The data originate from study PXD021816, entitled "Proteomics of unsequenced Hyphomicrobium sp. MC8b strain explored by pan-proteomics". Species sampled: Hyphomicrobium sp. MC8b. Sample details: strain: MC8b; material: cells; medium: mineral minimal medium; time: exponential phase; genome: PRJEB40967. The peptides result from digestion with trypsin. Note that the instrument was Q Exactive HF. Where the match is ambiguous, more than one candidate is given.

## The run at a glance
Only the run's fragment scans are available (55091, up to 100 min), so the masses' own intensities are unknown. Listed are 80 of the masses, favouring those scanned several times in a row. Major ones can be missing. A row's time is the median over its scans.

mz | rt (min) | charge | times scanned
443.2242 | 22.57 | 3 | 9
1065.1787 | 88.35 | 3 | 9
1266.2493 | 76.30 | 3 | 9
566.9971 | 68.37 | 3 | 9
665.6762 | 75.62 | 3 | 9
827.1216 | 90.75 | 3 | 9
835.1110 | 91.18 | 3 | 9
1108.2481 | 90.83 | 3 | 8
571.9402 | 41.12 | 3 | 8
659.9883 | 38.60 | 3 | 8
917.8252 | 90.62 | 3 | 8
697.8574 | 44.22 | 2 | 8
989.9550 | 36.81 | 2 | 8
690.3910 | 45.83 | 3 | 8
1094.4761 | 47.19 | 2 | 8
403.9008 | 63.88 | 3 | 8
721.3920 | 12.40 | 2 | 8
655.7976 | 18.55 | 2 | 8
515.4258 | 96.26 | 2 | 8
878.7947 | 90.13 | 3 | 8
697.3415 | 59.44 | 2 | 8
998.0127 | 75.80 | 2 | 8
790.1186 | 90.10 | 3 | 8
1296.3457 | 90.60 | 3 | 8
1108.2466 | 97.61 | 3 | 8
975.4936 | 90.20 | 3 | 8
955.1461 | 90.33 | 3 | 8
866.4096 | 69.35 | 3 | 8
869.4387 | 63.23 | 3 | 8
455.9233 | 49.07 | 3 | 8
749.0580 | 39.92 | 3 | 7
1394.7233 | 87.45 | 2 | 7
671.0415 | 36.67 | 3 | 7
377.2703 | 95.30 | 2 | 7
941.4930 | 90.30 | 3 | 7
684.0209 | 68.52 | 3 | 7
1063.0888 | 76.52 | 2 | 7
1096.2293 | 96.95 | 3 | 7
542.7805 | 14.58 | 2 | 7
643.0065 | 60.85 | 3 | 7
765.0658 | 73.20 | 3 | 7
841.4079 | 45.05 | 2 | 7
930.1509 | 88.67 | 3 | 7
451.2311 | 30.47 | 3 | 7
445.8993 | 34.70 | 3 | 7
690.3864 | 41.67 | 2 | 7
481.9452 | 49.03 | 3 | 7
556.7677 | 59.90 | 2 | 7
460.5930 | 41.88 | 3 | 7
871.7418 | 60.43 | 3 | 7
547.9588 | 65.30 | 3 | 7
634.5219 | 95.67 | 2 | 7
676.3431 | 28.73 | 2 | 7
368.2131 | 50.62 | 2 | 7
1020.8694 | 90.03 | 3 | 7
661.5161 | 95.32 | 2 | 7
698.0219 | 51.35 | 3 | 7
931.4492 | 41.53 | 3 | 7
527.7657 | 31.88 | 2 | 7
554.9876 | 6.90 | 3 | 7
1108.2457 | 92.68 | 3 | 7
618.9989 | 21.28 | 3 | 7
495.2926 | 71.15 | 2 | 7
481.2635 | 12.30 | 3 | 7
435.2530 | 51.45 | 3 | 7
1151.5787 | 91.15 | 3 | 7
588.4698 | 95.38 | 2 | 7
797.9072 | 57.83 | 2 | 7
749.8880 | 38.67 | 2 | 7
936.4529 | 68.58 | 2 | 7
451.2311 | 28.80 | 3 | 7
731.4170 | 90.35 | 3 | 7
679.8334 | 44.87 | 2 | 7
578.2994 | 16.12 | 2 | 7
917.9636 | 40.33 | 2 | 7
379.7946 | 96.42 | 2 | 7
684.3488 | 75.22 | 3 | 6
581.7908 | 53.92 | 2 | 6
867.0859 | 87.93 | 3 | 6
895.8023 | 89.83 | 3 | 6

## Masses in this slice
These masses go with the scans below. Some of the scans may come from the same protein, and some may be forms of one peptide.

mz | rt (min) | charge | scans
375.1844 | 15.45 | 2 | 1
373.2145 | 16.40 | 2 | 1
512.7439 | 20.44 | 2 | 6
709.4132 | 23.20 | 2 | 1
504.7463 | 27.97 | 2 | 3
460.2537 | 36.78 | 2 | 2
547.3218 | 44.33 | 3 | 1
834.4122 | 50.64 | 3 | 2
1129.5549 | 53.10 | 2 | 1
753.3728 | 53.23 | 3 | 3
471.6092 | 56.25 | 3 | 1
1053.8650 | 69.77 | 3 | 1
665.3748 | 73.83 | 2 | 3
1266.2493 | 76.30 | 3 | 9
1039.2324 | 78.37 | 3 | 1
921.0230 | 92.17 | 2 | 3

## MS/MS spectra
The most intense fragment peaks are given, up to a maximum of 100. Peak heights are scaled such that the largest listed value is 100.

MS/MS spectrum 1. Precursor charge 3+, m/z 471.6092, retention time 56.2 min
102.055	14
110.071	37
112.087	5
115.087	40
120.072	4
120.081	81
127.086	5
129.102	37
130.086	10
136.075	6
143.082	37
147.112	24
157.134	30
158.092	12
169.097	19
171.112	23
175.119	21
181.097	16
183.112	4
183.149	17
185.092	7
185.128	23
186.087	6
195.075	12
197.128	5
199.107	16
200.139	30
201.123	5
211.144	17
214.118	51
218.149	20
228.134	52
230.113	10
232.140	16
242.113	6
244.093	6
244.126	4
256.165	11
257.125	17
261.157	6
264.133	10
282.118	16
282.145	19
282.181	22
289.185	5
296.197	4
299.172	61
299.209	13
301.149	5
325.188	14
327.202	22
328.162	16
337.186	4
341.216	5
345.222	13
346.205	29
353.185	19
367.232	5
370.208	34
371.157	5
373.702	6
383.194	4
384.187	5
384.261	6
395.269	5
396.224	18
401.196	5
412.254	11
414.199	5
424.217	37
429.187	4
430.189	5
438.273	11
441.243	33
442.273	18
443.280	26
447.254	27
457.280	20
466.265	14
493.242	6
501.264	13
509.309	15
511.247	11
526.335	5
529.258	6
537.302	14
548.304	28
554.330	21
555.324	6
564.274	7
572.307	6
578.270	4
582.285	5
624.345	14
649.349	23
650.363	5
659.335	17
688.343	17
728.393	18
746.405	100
Best hit: AAALNIIPTTTGAAK [99%]
From: Glyceraldehyde-3-phosphate dehydrogenase (SAMN04488557_0847, A0A1I7MZG2, Hyphomicrobium facile)
What each peak is:
mz,ion
115.087,a2
129.102,y1-H2O
130.086,y1-NH3
143.082,b2
147.112,y1
200.139,y2-H2O
201.123,y2-NH3
214.118,b3
218.149,y2
230.113,internal-TGA
256.165,internal-AAL
289.185,y3
299.172,internal-ALN
299.209,a4
301.149,internal-TGAA
327.202,b4
341.216,internal-LNI
346.205,y4
370.208,internal-AALN
373.702,y8++
412.254,internal-ALNI
424.217,b5-NH3
438.273,internal-NIIP
441.243,b5
447.254,y5
526.335,a6
529.258,internal-PTTTGA
537.302,b6-NH3
548.304,y6
554.330,b6
649.349,y7
728.393,y8-H2O
746.405,y8

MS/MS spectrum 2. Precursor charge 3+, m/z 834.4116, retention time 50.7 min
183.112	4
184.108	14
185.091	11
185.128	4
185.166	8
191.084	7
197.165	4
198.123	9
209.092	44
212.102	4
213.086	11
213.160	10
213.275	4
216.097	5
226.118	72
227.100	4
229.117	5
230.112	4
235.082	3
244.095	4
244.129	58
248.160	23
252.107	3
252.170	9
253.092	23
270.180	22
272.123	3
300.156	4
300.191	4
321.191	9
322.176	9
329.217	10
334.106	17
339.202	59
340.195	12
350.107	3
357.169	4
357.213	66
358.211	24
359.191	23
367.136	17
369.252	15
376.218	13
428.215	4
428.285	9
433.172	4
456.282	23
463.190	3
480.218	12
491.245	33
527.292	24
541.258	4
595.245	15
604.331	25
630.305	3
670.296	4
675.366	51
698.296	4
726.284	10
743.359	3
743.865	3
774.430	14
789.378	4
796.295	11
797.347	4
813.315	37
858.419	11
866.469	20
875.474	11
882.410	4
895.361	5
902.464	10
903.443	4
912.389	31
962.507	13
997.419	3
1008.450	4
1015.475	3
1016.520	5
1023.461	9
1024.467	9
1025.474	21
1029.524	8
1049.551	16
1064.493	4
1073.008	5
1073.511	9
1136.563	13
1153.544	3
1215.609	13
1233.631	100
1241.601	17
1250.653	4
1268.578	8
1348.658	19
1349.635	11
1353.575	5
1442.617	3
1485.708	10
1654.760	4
Best hit: DKLVSMDLNHDP[+15.9949]ASSTVALDQTK [99%]
From: Glyceraldehyde-3-phosphate dehydrogenase (SAMN04488557_0847, A0A1I7MZG2, Hyphomicrobium facile)
What each peak is:
mz,ion
185.091,internal-P[+15.9949]A
185.128,internal-AL
185.166,internal-LV-CO
212.102,internal-QT-H2O
213.160,internal-LV
216.097,internal-DQ-CO
226.118,b2-H2O
227.100,b2-NH3
229.117,internal-DL
230.112,internal-QT
244.095,internal-DQ
244.129,b2
248.160,y2
252.107,internal-NH
253.092,internal-HD
272.123,internal-P[+15.9949]AS
300.156,internal-ALD
300.191,internal-LVS
329.217,a3
334.106,internal-SMD
339.202,b3-H2O
357.213,b3
358.211,y3-H2O
359.191,y3-NH3
367.136,internal-NHD
376.218,y3
428.215,internal-ALDQ
428.285,a4
433.172,internal-VSMD
456.282,b4
480.218,internal-DLNH
491.245,y4
604.331,y5
675.366,y6
743.359,y14++
743.865,y14++ M+1
774.430,y7
789.378,b7
875.474,y8
902.464,b8
962.507,y9
1016.520,b9
1023.461,y19++
1049.551,y10
1064.493,y20-NH3++
1073.008,y20++
1073.511,y20++ M+1
1215.609,y12-H2O
1233.631,y12
1268.578,b11
1348.658,y13
1485.708,y14

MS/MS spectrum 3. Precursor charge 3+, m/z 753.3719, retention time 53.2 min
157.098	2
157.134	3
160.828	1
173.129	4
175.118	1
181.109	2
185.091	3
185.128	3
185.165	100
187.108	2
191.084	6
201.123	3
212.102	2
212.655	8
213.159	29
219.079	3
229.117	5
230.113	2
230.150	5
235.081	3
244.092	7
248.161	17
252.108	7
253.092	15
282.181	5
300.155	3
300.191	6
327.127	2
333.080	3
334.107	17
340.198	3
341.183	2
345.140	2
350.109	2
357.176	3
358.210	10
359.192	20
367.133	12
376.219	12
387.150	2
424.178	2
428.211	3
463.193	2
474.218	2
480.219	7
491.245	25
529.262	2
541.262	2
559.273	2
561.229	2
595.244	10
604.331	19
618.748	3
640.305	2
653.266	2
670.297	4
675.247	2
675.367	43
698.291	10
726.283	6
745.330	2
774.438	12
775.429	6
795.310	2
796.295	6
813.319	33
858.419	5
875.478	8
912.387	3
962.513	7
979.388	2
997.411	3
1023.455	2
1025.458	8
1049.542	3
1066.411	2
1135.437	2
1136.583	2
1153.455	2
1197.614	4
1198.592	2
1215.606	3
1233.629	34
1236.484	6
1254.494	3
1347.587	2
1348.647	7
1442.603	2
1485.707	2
Compared with scan 2, the neutral mass is about 243.12 Da lighter. The peaks in common include that scan's y6, y7, y8, y9, y10, y12, y13 and y14. Shifted by that mass: that scan's b4 to 213.159 (b2 here), b11 to 1025.458 (b9 here).
Best hit: LVSMDLNHDP[+15.9949]ASSTVALDQTK [65%]; or LVSM[+15.9949]DLNHDPASSTVALDQTK [35%]
From: Glyceraldehyde-3-phosphate dehydrogenase (SAMN04488557_0847, A0A1I7MZG2, Hyphomicrobium facile)
What each peak is, assuming the first:
mz,ion
157.098,internal-P[+15.9949]A-CO
157.134,internal-AL-CO
173.129,internal-TV-CO
185.091,internal-P[+15.9949]A
185.128,internal-AL
185.165,a2
187.108,internal-VS
191.084,internal-SM-CO
201.123,internal-TV
212.102,internal-QT-H2O
213.159,b2
219.079,internal-SM
229.117,internal-DL
230.113,internal-QT
230.150,y2-H2O
244.092,internal-DQ
248.161,y2
252.108,internal-NH
253.092,internal-HD
282.181,b3-H2O
300.155,internal-ALD
300.191,b3
327.127,internal-DQT-H2O
334.107,internal-SMD
345.140,internal-DQT
357.176,internal-LDQ
358.210,y3-H2O
359.192,y3-NH3
367.133,internal-NHD
376.219,y3
387.150,internal-DP[+15.9949]AS
428.211,internal-ALDQ
474.218,y4-NH3
480.219,internal-DLNH
491.245,y4
559.273,internal-P[+15.9949]ASSTV
604.331,y5
675.367,y6
774.438,y7
875.478,y8
962.513,y9
1025.458,b9
1049.542,y10
1215.606,y12-H2O
1233.629,y12
1348.647,y13
1485.707,y14

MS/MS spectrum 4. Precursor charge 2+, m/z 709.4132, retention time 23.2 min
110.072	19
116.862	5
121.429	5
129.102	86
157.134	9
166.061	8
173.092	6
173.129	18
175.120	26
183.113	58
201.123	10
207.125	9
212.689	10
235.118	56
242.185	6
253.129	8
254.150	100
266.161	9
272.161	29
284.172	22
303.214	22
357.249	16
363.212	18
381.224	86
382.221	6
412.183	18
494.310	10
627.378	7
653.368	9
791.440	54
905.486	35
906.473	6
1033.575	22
Best hit: VTAIKNPAELPHK [99%]
From: Glyceraldehyde-3-phosphate dehydrogenase (SAMN04488557_0847, A0A1I7MZG2, Hyphomicrobium facile)
What each peak is:
mz,ion
110.072,immonium H
129.102,y1-H2O
173.092,internal-TA
173.129,a2
183.113,b2-H2O
201.123,b2
207.125,internal-PH-CO
235.118,internal-PH
242.185,internal-IK
254.150,b3-H2O
266.161,y2-H2O
272.161,b3
284.172,y2
363.212,y3-H2O
381.224,y3
412.183,internal-NPAE
494.310,y4
627.378,b6
791.440,y7
905.486,y8
1033.575,y9

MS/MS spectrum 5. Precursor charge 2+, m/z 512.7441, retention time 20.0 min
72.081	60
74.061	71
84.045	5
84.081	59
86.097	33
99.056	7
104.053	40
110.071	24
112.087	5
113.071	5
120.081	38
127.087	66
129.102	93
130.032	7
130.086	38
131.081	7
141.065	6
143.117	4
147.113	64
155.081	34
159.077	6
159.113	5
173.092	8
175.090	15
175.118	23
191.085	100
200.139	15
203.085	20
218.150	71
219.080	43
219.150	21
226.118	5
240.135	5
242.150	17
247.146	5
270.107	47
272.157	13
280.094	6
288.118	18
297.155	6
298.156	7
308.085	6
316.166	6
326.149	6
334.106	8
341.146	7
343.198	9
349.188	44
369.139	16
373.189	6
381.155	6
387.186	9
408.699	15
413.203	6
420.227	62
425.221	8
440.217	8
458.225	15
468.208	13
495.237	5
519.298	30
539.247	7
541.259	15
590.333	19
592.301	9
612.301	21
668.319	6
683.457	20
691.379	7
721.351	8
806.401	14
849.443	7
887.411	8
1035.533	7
Best hit: M[+15.9949]ADTAVAMAK [99%]
From: Glyceraldehyde-3-phosphate dehydrogenase (SAMN04488557_0847, A0A1I7MZG2, Hyphomicrobium facile)
What each peak is:
mz,ion
72.081,immonium V
74.061,immonium T
84.081,immonium K-NH3
104.053,immonium M
129.102,y1-H2O
130.086,y1-NH3
147.113,y1
155.081,b2-CH4SO
191.085,a2
200.139,y2-H2O
218.150,y2
219.080,b2
242.150,internal-AVA
270.107,b3-CH4SO
288.118,internal-ADT
334.106,b3
343.198,internal-TAVA
349.188,y3
373.189,internal-AVAM
387.186,internal-DTAV
420.227,y4
519.298,y5
541.259,b6-CH4SO
590.333,y6
612.301,b7-CH4SO
691.379,y7
806.401,y8

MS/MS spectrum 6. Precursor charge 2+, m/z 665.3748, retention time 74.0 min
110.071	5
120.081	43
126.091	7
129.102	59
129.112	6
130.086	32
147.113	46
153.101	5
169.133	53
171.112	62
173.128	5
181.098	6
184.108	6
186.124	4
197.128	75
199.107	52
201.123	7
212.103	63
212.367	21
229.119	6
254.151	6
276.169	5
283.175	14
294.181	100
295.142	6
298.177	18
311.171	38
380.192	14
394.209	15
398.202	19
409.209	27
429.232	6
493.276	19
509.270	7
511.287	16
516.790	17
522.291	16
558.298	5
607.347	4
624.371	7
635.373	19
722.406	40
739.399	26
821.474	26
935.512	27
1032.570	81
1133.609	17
Best hit: no peptide assigned

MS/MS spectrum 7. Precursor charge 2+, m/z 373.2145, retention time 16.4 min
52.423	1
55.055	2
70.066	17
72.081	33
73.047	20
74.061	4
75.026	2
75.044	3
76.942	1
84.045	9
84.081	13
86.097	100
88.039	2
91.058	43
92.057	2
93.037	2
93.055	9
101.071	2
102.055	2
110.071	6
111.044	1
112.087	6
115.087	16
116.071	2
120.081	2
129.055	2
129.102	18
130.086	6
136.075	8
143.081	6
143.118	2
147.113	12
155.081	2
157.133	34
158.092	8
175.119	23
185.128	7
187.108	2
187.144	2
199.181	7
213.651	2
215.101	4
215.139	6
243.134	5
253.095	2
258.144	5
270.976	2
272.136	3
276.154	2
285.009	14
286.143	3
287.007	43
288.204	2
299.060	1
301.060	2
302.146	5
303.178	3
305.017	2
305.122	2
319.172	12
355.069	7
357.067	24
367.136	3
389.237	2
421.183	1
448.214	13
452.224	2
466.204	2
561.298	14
Best hit: AIIESGR [55%]; or something unlisted [45%]
From: Glyceraldehyde-3-phosphate dehydrogenase (SAMN04488557_0847, A0A1I7MZG2, Hyphomicrobium facile), if the peptide is right
What each peak is:
mz,ion
84.045,immonium E-H2O
86.097,immonium L/I
102.055,immonium E
112.087,immonium R-NH3
157.133,a2
158.092,y1-NH3
175.119,y1
185.128,b2
302.146,y3-NH3
319.172,y3
448.214,y4
561.298,y5

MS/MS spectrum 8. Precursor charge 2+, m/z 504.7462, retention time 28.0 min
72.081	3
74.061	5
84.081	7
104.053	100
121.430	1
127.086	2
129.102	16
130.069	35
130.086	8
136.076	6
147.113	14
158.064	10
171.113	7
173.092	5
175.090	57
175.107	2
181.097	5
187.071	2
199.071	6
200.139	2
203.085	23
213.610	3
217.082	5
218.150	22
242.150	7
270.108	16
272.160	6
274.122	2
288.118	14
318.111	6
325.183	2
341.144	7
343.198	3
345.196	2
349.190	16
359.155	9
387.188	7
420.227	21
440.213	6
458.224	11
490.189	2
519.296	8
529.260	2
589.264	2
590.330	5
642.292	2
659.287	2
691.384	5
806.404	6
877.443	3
Compared with scan 5, this peptide measures about 16.00 Da lighter. The peaks in common include scan 5's y1, y2, y3, y4, y5, y6, y7 and y8. Moved by the same mass: that scan's b2 to 203.085, b3 to 318.111.
Best hit: MADTAVAMAK [99%]
From: Glyceraldehyde-3-phosphate dehydrogenase (SAMN04488557_0847, A0A1I7MZG2, Hyphomicrobium facile)
What each peak is:
mz,ion
72.081,immonium V
74.061,immonium T
84.081,immonium K-NH3
104.053,immonium M
129.102,y1-H2O
130.086,y1-NH3
147.113,y1
171.113,internal-AV
173.092,internal-TA
175.090,a2
187.071,internal-AD
199.071,internal-DT-H2O
200.139,y2-H2O
203.085,b2
217.082,internal-DT
218.150,y2
242.150,internal-AVA
270.108,internal-ADT-H2O
272.160,internal-TAV
274.122,internal-AMA
288.118,internal-ADT
318.111,b3
343.198,internal-TAVA
349.190,y3
359.155,internal-ADTA
387.188,internal-DTAV
420.227,y4
519.296,y5
589.264,b6
590.330,y6
642.292,b7-H2O
691.384,y7
806.404,y8
877.443,y9

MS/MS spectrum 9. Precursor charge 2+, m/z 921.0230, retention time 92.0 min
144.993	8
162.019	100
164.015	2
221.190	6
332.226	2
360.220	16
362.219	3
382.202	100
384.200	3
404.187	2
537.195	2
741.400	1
Best hit: no confident match

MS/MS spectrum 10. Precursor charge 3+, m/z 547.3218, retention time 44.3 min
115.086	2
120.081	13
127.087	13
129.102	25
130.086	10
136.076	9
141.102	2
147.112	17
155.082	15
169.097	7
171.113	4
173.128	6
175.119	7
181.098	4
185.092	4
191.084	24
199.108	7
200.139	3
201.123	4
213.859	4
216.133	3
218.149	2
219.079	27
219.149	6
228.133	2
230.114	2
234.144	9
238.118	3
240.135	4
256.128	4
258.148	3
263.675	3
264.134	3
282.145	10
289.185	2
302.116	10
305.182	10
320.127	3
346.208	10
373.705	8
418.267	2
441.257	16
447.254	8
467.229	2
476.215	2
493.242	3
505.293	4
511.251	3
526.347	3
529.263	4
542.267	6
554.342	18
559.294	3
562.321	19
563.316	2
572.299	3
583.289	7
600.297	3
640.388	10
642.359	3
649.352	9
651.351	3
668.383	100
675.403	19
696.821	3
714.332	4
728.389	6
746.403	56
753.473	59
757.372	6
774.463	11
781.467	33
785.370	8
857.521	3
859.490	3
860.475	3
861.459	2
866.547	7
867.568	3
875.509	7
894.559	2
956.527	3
Relative to scan 1, the neutral mass is about 227.14 Da heavier. The peaks in common include scan 1's y1, y2, y3, y4, y5, y7, y8 and y8++. Moved by the same mass: scan 1's b3 to 441.257 (b5 here), b4 to 554.342 (b6 here), b5 to 668.383 (b7 here), b6 to 781.467 (b8 here).
Best hit: GR[+14.0157]AAALNIIPTTTGAAK [85%]; or something unlisted [15%]
From: Glyceraldehyde-3-phosphate dehydrogenase (SAMN04488557_0847, A0A1I7MZG2, Hyphomicrobium facile)
What each peak is:
mz,ion
129.102,y1-H2O
130.086,y1-NH3
147.112,y1
200.139,y2-H2O
201.123,y2-NH3
218.149,y2
230.114,internal-TGA
289.185,y3
346.208,y4
373.705,y8++
441.257,b5
447.254,y5
526.347,a6
529.263,internal-PTTTGA
554.342,b6
640.388,a7
649.352,y7
651.351,b7-NH3
668.383,b7
728.389,y8-H2O
746.403,y8
753.473,a8
781.467,b8
859.490,y9
894.559,b9

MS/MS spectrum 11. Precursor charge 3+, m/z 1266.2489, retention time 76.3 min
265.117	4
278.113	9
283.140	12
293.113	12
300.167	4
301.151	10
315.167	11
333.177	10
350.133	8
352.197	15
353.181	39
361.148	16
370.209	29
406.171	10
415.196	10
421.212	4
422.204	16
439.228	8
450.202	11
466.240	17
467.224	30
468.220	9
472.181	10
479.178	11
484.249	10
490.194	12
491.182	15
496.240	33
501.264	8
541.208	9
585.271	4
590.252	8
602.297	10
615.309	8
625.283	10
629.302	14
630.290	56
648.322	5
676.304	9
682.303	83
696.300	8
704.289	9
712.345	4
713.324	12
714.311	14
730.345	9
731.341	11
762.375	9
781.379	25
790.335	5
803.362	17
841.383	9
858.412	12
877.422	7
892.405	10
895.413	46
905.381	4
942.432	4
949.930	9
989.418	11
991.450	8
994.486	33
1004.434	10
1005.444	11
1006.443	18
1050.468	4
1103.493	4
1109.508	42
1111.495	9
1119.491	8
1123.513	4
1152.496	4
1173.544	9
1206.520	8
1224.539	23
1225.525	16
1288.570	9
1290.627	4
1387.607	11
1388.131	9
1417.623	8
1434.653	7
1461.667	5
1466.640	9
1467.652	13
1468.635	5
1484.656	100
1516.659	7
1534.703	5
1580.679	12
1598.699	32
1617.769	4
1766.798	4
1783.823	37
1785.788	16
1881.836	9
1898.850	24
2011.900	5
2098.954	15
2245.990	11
Best hit: NLQNYTQM[+15.9949]GGSLEVFSLDGKNPYDDVNVGEYEKG [99%]
What each peak is:
mz,ion
265.117,internal-YT
278.113,internal-NY
293.113,internal-EY
300.167,internal-GKN
301.151,internal-DGK
315.167,y3-H2O
333.177,y3
350.133,internal-GEY
370.209,internal-VNVG
406.171,internal-QNY
415.196,internal-DGKN
479.178,internal-GEYE
490.194,internal-NPYD
496.240,y4
625.283,y5
682.303,y6
704.289,internal-PYDDVN
781.379,y7
892.405,y16++
895.413,y8
949.930,y17++
994.486,y9
1109.508,y10
1123.513,y20++
1206.520,y11-H2O
1224.539,y11
1387.607,y12
1434.653,b13-H2O
1466.640,y13-H2O
1467.652,y13-NH3
1484.656,y13
1534.703,b14-NH3
1580.679,y14-H2O
1598.699,y14
1766.798,y16-NH3
1783.823,y16
1785.788,b16
1881.836,b17-NH3
1898.850,y17
2011.900,y18
2098.954,y19
2245.990,y20

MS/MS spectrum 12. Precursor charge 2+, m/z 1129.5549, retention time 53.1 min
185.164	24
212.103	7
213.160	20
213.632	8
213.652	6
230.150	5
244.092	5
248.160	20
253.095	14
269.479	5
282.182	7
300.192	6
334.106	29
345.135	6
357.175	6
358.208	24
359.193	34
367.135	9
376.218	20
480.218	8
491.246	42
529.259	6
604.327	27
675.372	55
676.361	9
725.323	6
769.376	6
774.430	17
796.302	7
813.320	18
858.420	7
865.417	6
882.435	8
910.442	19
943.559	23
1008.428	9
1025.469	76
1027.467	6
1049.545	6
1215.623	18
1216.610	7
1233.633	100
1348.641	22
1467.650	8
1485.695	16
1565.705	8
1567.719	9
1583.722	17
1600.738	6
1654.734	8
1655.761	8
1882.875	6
Relative to scan 2, this peptide measures about 243.12 Da lighter. Recurring here: scan 2's y4, y5, y6, y7, y10, y12, y13 and y14. Moved by the same mass: that scan's b4 to 213.160 (b2 here), b11 to 1025.469 (b9 here).
Best hit: LVSMDLNHDP[+15.9949]ASSTVALDQTK [99%]
From: Glyceraldehyde-3-phosphate dehydrogenase (SAMN04488557_0847, A0A1I7MZG2, Hyphomicrobium facile)
What each peak is:
mz,ion
185.164,a2
213.160,b2
230.150,y2-H2O
244.092,internal-DQ
248.160,y2
253.095,internal-HD
282.182,b3-H2O
300.192,b3
334.106,internal-SMD
357.175,internal-LDQ
358.208,y3-H2O
359.193,y3-NH3
367.135,internal-NHD
376.218,y3
480.218,internal-DLNH
491.246,y4
604.327,y5
675.372,y6
774.430,y7
910.442,b8
1008.428,b9-NH3
1025.469,b9
1049.545,y10
1215.623,y12-H2O
1216.610,y12-NH3
1233.633,y12
1348.641,y13
1467.650,b14-NH3
1485.695,y14
1565.705,b15-H2O
1583.722,b15
1882.875,b18

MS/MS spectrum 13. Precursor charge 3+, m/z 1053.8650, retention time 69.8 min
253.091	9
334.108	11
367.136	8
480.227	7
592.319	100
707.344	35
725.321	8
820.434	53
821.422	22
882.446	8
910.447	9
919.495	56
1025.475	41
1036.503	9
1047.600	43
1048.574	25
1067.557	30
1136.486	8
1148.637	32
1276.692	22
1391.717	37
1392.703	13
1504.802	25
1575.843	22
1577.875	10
Best hit: LVSMDLNHDP[+15.9949]ASSTVALDQTKVIDGNFVR picked at isotope +1 [90%]
From: Glyceraldehyde-3-phosphate dehydrogenase (SAMN04488557_0847, A0A1I7MZG2, Hyphomicrobium facile)
What each peak is:
mz,ion
253.091,internal-HD
334.108,internal-SMD
367.136,internal-NHD
592.319,y5
707.344,y6
820.434,y7
882.446,a8
910.447,b8
919.495,y8
1025.475,b9
1047.600,y9
1067.557,y20++
1148.637,y10
1276.692,y11
1391.717,y12
1504.802,y13
1575.843,y14

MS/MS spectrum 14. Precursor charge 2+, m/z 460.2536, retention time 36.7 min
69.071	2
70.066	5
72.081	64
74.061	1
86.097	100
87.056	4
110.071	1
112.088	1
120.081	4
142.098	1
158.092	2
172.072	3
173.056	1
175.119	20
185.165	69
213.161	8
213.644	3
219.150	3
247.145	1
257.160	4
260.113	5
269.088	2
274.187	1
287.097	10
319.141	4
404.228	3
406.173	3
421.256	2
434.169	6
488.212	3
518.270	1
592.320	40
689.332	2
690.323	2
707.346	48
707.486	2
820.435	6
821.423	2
Best hit: VIDGNFVR [99%]
From: Glyceraldehyde-3-phosphate dehydrogenase (SAMN04488557_0847, A0A1I7MZG2, Hyphomicrobium facile)
What each peak is:
mz,ion
72.081,immonium V
86.097,immonium L/I
87.056,immonium N
112.088,immonium R-NH3
120.081,immonium F
158.092,y1-NH3
172.072,internal-GN
173.056,internal-DG
175.119,y1
185.165,a2
213.161,b2
219.150,internal-FV-CO
247.145,internal-FV
257.160,y2-NH3
274.187,y2
287.097,internal-DGN
319.141,internal-GNF
404.228,y3-NH3
421.256,y3
434.169,internal-DGNF
518.270,y4-NH3
592.320,y5
689.332,y6-H2O
690.323,y6-NH3
707.346,y6
820.435,y7

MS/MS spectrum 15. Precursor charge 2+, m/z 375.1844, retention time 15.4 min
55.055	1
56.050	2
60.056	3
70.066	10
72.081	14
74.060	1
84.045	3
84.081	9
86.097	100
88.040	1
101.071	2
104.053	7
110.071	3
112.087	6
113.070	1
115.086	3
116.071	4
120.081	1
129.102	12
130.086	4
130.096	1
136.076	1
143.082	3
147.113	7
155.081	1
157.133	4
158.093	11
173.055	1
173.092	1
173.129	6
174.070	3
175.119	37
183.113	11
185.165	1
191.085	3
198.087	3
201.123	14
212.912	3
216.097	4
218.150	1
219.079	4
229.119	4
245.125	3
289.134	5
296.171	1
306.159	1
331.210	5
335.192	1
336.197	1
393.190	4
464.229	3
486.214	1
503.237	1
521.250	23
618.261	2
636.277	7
Best hit: LDGASMR [99%]
From: Glyceraldehyde-3-phosphate dehydrogenase (SAMN04488557_0847, A0A1I7MZG2, Hyphomicrobium facile)
What each peak is:
mz,ion
86.097,immonium L/I
88.040,immonium D
104.053,immonium M
112.087,immonium R-NH3
158.093,y1-NH3
173.055,internal-DG
175.119,y1
191.085,internal-SM-CO
198.087,internal-GAS-H2O
201.123,a2
216.097,internal-GAS
219.079,internal-SM
229.119,b2
289.134,y2-NH3
306.159,y2
393.190,y3
464.229,y4
503.237,y5-H2O
521.250,y5
618.261,y6-H2O
636.277,y6

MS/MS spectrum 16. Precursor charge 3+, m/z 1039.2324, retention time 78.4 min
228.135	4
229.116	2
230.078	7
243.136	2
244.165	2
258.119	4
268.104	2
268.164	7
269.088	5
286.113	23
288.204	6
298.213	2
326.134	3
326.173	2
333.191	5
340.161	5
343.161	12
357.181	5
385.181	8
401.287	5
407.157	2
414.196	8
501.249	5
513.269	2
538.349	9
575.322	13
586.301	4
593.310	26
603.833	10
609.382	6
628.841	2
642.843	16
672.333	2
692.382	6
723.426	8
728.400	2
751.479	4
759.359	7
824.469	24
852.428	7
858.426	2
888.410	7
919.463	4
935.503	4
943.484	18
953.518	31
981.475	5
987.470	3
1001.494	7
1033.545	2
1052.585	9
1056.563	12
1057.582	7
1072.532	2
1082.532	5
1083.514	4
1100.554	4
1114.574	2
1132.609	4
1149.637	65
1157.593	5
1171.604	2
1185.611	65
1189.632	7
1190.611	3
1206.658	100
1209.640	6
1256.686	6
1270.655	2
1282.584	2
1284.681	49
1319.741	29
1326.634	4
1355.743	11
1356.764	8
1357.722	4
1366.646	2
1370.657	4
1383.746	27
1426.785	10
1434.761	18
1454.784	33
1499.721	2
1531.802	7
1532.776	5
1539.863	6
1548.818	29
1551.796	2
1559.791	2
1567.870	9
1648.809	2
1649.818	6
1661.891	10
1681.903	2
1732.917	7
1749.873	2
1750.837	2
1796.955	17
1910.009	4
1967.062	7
Best hit: AIIESGRTDIEVVAINDLGPVETNAHLLR [99%]
From: Glyceraldehyde-3-phosphate dehydrogenase (SAMN04488557_0847, A0A1I7MZG2, Hyphomicrobium facile)
What each peak is:
mz,ion
228.135,internal-IN
230.078,internal-ND
243.136,internal-IE
268.164,internal-LGP
288.204,y2
298.213,b3
326.173,internal-PVE
343.161,internal-IND
401.287,y3
414.196,internal-AIND
538.349,y4
575.322,y10++
593.310,b11++
603.833,y11++
609.382,y5
642.843,b12++
692.382,b13++
723.426,y6
824.469,y7
935.503,y8-H2O
943.484,b9
953.518,y8
1033.545,prec-NH3+++
1052.585,y9
1056.563,b10
1132.609,y10-NH3
1149.637,y10
1185.611,b11
1189.632,y11-NH3
1206.658,y11
1256.686,a12
1284.681,b12
1319.741,y12
1383.746,b13
1426.785,a14
1434.761,y13
1454.784,b14
1548.818,y14
1567.870,b15
1661.891,y15
1681.903,b16
1910.009,b18

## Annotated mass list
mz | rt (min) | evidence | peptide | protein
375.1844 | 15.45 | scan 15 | LDGASMR | Glyceraldehyde-3-phosphate dehydrogenase (A0A1I7MZG2)
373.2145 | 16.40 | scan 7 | AIIESGR (uncertain) | Glyceraldehyde-3-phosphate dehydrogenase (A0A1I7MZG2), if the peptide is right
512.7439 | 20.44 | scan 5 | M[+15.9949]ADTAVAMAK | Glyceraldehyde-3-phosphate dehydrogenase (A0A1I7MZG2)
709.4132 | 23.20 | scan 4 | VTAIKNPAELPHK | Glyceraldehyde-3-phosphate dehydrogenase (A0A1I7MZG2)
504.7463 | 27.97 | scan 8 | MADTAVAMAK | Glyceraldehyde-3-phosphate dehydrogenase (A0A1I7MZG2)
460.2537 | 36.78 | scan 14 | VIDGNFVR | Glyceraldehyde-3-phosphate dehydrogenase (A0A1I7MZG2)
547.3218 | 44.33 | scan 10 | GR[+14.0157]AAALNIIPTTTGAAK | Glyceraldehyde-3-phosphate dehydrogenase (A0A1I7MZG2)
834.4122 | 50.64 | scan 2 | DKLVSMDLNHDP[+15.9949]ASSTVALDQTK | Glyceraldehyde-3-phosphate dehydrogenase (A0A1I7MZG2)
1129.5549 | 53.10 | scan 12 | LVSMDLNHDP[+15.9949]ASSTVALDQTK | Glyceraldehyde-3-phosphate dehydrogenase (A0A1I7MZG2)
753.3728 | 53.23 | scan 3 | LVSMDLNHDP[+15.9949]ASSTVALDQTK (site uncertain) | Glyceraldehyde-3-phosphate dehydrogenase (A0A1I7MZG2)
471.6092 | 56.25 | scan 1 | AAALNIIPTTTGAAK | Glyceraldehyde-3-phosphate dehydrogenase (A0A1I7MZG2)
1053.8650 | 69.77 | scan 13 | LVSMDLNHDP[+15.9949]ASSTVALDQTKVIDGNFVR picked at isotope +1 | Glyceraldehyde-3-phosphate dehydrogenase (A0A1I7MZG2)
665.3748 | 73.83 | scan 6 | unlabelled | -
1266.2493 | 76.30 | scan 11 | NLQNYTQM[+15.9949]GGSLEVFSLDGKNPYDDVNVGEYEKG | -
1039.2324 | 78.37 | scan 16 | AIIESGRTDIEVVAINDLGPVETNAHLLR | Glyceraldehyde-3-phosphate dehydrogenase (A0A1I7MZG2)
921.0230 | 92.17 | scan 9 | unlabelled | -

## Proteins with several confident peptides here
- Scans 1, 2, 3, 4, 5, 8, 10, 12, 13, 14, 15 and 16: 10 peptides of Glyceraldehyde-3-phosphate dehydrogenase (SAMN04488557_0847, A0A1I7MZG2, Hyphomicrobium facile). These scans cover residues 20-48, 76-88, 199-215, 228-234, 280-310 and 325-334 of its 336 residues. Scan 7 may belong here too.